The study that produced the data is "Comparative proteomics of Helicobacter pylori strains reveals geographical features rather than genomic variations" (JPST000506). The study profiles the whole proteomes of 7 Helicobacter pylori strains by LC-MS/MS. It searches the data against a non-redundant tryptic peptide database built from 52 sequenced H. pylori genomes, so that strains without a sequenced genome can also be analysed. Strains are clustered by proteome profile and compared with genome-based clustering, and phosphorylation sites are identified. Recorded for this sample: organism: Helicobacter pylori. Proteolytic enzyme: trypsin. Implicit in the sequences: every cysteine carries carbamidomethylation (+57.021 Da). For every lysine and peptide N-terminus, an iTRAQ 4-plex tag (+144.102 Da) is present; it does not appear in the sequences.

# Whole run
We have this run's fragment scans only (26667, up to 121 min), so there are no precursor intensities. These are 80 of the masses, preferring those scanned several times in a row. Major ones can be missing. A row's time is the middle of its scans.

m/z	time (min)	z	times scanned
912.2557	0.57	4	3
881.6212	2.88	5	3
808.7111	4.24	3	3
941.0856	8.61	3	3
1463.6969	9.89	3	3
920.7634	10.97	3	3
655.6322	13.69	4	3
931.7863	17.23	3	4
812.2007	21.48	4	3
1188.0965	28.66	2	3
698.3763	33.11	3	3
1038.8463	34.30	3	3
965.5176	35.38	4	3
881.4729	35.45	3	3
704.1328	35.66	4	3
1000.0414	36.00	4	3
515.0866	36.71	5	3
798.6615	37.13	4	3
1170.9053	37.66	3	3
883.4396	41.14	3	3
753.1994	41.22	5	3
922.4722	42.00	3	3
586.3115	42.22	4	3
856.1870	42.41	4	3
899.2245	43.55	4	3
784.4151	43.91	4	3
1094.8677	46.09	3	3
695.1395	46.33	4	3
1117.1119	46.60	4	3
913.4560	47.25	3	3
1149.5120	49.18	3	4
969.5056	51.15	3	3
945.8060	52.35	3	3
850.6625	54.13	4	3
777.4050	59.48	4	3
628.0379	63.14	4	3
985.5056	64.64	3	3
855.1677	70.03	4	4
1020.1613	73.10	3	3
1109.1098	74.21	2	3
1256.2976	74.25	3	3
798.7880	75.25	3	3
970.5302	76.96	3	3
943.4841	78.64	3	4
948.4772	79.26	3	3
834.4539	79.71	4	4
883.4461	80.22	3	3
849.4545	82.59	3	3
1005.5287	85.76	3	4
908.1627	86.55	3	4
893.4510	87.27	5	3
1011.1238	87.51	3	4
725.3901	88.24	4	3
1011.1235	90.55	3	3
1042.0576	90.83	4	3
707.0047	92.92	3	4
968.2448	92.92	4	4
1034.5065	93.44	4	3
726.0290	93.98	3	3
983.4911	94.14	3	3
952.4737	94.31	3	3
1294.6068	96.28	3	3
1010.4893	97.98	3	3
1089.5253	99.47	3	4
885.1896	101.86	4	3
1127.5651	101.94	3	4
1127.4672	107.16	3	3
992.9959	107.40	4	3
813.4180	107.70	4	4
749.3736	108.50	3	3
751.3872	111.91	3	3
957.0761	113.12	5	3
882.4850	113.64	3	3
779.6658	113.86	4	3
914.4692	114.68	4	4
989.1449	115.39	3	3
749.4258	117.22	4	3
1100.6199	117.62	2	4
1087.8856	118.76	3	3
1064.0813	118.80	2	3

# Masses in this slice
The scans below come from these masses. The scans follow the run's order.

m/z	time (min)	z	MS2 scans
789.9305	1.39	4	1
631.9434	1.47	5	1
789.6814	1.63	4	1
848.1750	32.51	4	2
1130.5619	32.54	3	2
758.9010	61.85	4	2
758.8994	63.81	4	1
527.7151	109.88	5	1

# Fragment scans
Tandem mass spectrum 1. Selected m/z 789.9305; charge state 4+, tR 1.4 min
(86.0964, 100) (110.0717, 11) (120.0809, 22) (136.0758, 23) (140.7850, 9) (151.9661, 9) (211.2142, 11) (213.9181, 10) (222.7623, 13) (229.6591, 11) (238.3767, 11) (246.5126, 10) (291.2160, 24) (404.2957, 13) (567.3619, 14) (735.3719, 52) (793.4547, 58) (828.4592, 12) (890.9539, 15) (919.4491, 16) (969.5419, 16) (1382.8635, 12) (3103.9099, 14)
First choice: RDFVDHIDLVDPVDGVVLVDPEYLK via the M+1 peak
Conf.: 0.90
Fragment assignments: y1 291.2160, y2 404.2957, y3 567.3619, y5 793.4547, b11++ 735.3719, b14++ 890.9539, b15++ 919.4491, Imm-L/I 86.0964, Imm-H 110.0717, Imm-F 120.0809, Imm-Y 136.0758

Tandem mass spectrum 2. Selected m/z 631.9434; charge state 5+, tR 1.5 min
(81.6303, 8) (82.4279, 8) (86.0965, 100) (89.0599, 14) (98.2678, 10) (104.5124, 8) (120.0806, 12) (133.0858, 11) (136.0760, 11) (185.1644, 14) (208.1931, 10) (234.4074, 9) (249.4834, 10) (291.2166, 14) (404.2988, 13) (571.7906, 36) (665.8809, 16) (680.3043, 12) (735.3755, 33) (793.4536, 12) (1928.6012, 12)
First choice: RDFVDHIDLVDPVDGVVLVDPEYLK
Conf.: 0.60
Fragment assignments: y1 291.2166, y2 404.2988, y5 793.4536, b8++ 571.7906, b11++ 735.3755, Imm-L/I 86.0965, Imm-F 120.0806, Imm-Y 136.0760

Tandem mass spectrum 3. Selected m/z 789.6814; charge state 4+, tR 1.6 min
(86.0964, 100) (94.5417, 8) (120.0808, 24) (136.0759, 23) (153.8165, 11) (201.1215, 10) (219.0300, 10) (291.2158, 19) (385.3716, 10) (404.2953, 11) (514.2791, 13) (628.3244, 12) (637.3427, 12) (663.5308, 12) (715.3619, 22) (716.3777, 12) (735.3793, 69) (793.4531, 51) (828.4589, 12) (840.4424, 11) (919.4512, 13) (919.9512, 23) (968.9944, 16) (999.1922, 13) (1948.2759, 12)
First choice: RDFVDHIDLVDPVDGVVLVDPEYLK
Conf.: 0.90
Fragment assignments: y1 291.2158, y2 404.2953, y5 793.4531, b7++ 514.2791, b9++ 628.3244, b11++ 735.3793, b15++ 919.4512, b16++ 968.9944, Imm-L/I 86.0964, Imm-F 120.0808, Imm-Y 136.0759, b15++ iso1 919.9512

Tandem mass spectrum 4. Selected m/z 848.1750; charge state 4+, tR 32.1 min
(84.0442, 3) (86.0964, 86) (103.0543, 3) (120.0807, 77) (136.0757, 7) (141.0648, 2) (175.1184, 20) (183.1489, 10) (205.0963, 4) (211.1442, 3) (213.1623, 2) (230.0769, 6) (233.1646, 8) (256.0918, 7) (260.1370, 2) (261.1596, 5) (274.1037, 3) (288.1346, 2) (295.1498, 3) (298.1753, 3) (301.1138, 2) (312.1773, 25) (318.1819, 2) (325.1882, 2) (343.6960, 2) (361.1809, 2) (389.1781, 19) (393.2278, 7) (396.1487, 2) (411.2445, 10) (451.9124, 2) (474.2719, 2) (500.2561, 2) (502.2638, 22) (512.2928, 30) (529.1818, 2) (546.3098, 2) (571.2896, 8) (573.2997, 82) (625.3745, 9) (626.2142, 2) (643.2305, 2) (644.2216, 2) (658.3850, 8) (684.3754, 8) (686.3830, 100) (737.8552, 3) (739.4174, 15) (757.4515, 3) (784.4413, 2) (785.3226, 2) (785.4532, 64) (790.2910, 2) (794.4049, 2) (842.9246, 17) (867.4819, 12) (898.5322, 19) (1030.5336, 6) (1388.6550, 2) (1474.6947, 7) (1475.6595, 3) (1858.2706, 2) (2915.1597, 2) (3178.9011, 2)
First choice: DEIALVLFGTDGTDNPLSGGDQYQNITVHR
Conf.: 0.99
Fragment assignments: y1 175.1184, y2 312.1773, y3 411.2445, y4 512.2928, y5 625.3745, y6 739.4174, y7 867.4819, y8 1030.5336, y13 1474.6947, y13++ 737.8552, y14++ 794.4049, y15++ 842.9246, b1 260.1370, b2 389.1781, b3 502.2638, b4 573.2997, b5 686.3830, b6 785.4532, b7 898.5322, y2-NH3 295.1498, y9-NH3++ 571.2896, a2 361.1809, a3 474.2719, a5 658.3850, a6 757.4515, internal PL-CO 183.1489, internal FG 205.0963, internal PL 211.1442, internal DN 230.0769, internal LF-CO 233.1646, internal GTD-H2O 256.0918, internal LF 261.1596, internal GTD 274.1037, internal PLS 298.1753, internal GDQ 301.1138, internal LFG 318.1819, internal NPL 325.1882, Imm-E-H2O 84.0442, Imm-L/I 86.0964, Imm-F 120.0807, Imm-Y 136.0757

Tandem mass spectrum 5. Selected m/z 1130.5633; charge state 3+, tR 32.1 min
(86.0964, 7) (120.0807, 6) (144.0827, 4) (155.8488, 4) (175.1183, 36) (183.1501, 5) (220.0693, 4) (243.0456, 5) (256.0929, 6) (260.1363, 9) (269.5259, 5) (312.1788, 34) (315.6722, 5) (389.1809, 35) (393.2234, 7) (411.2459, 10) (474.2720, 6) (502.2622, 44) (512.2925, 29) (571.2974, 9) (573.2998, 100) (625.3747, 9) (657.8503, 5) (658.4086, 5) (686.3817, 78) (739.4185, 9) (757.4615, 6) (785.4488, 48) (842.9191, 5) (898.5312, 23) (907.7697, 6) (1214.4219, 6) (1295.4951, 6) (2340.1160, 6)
Same neutral mass as scan 4, in a different charge state and at about the same time. Recurring here: scan 4's b7, y1, y2, y3, y4, y5, y6 and y15++.
First choice: DEIALVLFGTDGTDNPLSGGDQYQNITVHR
Conf.: 0.90
Fragment assignments: y1 175.1183, y2 312.1788, y3 411.2459, y4 512.2925, y5 625.3747, y6 739.4185, y15++ 842.9191, b1 260.1363, b2 389.1809, b3 502.2622, b4 573.2998, b5 686.3817, b6 785.4488, b7 898.5312, y9-NH3++ 571.2974, a3 474.2720, Imm-L/I 86.0964, Imm-F 120.0807

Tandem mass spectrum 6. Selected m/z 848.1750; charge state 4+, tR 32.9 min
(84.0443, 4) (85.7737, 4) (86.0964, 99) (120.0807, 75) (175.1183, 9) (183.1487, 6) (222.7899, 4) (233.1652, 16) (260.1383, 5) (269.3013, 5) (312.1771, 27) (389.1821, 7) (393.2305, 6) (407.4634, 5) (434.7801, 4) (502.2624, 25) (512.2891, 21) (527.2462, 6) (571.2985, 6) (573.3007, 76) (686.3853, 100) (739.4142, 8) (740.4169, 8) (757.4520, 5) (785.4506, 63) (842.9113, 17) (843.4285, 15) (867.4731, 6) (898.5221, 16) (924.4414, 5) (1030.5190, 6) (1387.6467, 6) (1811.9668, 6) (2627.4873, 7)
Same precursor as scan 4. Recurring here: that scan's b6, b7, y1, y2, y4, y6, y7 and y15++.
First choice: DEIALVLFGTDGTDNPLSGGDQYQNITVHR
Conf.: 0.90
Fragment assignments: y1 175.1183, y2 312.1771, y4 512.2891, y6 739.4142, y7 867.4731, y12 1387.6467, y15++ 842.9113, b1 260.1383, b2 389.1821, b3 502.2624, b4 573.3007, b5 686.3853, b6 785.4506, b7 898.5221, y9-NH3++ 571.2985, a6 757.4520, internal PLSGGD 527.2462, Imm-E-H2O 84.0443, Imm-L/I 86.0964, Imm-F 120.0807

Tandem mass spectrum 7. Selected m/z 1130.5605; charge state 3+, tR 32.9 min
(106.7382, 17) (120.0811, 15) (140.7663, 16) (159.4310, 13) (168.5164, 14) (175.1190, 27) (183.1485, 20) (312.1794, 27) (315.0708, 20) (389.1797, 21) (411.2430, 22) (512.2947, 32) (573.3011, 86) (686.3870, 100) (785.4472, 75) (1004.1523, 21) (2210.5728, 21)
Same precursor as scan 5. The peaks in common include that scan's b2, b4, b5, b6, y1, y2, y3 and y4.
First choice: DEIALVLFGTDGTDNPLSGGDQYQNITVHR
Conf.: 0.90
Fragment assignments: y1 175.1190, y2 312.1794, y3 411.2430, y4 512.2947, b2 389.1797, b4 573.3011, b5 686.3870, b6 785.4472, Imm-F 120.0811

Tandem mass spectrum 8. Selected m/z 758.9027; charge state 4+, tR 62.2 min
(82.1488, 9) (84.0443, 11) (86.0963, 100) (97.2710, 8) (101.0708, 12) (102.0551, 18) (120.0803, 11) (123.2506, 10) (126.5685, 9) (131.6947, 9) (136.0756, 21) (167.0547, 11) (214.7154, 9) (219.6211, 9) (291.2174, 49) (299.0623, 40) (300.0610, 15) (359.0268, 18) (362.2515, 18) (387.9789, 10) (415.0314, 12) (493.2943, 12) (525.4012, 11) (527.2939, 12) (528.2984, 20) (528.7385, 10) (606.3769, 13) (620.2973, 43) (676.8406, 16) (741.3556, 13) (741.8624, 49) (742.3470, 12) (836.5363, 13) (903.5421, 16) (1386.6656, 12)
First choice: VDIDDHTDLAIEYEVSAVPTVLAMK
Conf.: 0.45
Other possibilities: VDIDDHTDLALEYEVSAVPTVLAMK, 0.45
Fragment assignments under the best match: y1 291.2174, y3 493.2943, y4 606.3769, y7 903.5421, b10++ 620.2973, b11++ 676.8406, b12++ 741.3556, y24-NH3++ 1386.6656, Imm-E-H2O 84.0443, Imm-L/I 86.0963, Imm-E 102.0551, Imm-Y 136.0756

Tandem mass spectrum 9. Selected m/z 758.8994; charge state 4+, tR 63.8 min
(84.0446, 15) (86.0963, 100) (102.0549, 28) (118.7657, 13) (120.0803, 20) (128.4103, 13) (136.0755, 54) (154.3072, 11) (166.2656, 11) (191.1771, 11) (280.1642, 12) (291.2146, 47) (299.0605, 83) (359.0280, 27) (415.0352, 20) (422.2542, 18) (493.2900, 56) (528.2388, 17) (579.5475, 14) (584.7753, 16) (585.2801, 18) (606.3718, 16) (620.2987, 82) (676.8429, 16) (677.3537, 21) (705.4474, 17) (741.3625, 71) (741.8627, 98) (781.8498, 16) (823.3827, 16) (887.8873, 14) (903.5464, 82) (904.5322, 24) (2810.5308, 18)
First choice: VDIDDHTDLAIEYEVSAVPTVLAMK
Conf.: 0.45
Other possibilities: VDIDDHTDLALEYEVSAVPTVLAMK, 0.45
Fragment assignments under the best match: y1 291.2146, y2 422.2542, y3 493.2900, y4 606.3718, y5 705.4474, y7 903.5464, b8++ 528.2388, b9++ 584.7753, b10++ 620.2987, b11++ 676.8429, b12++ 741.3625, Imm-E-H2O 84.0446, Imm-L/I 86.0963, Imm-E 102.0549, Imm-Y 136.0755, b9++ iso1 585.2801, b12++ iso1 741.8627

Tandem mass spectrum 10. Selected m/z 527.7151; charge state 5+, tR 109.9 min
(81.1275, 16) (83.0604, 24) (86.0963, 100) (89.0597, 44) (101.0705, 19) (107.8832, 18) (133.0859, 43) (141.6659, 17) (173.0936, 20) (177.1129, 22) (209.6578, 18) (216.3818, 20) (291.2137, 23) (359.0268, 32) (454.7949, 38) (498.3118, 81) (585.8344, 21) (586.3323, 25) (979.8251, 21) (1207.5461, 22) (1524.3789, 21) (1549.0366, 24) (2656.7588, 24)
First choice: FLSHSLVELLNQISPTFKK via the M+1 peak
Conf.: 0.55
Fragment assignments: y1 291.2137, y5++ 454.7949, y6++ 498.3118, b9++ 585.8344, Imm-L/I 86.0963, Imm-Q 101.0705, b9++ iso1 586.3323

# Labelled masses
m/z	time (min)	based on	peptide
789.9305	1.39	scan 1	RDFVDHIDLVDPVDGVVLVDPEYLK via the M+1 peak
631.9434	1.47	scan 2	RDFVDHIDLVDPVDGVVLVDPEYLK (uncertain)
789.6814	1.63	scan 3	RDFVDHIDLVDPVDGVVLVDPEYLK
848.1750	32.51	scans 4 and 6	DEIALVLFGTDGTDNPLSGGDQYQNITVHR
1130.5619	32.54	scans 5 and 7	DEIALVLFGTDGTDNPLSGGDQYQNITVHR
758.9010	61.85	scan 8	VDIDDHTDLAIEYEVSAVPTVLAMK (I or L uncertain)
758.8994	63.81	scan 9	VDIDDHTDLAIEYEVSAVPTVLAMK (I or L uncertain)
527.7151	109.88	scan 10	FLSHSLVELLNQISPTFKK via the M+1 peak (uncertain)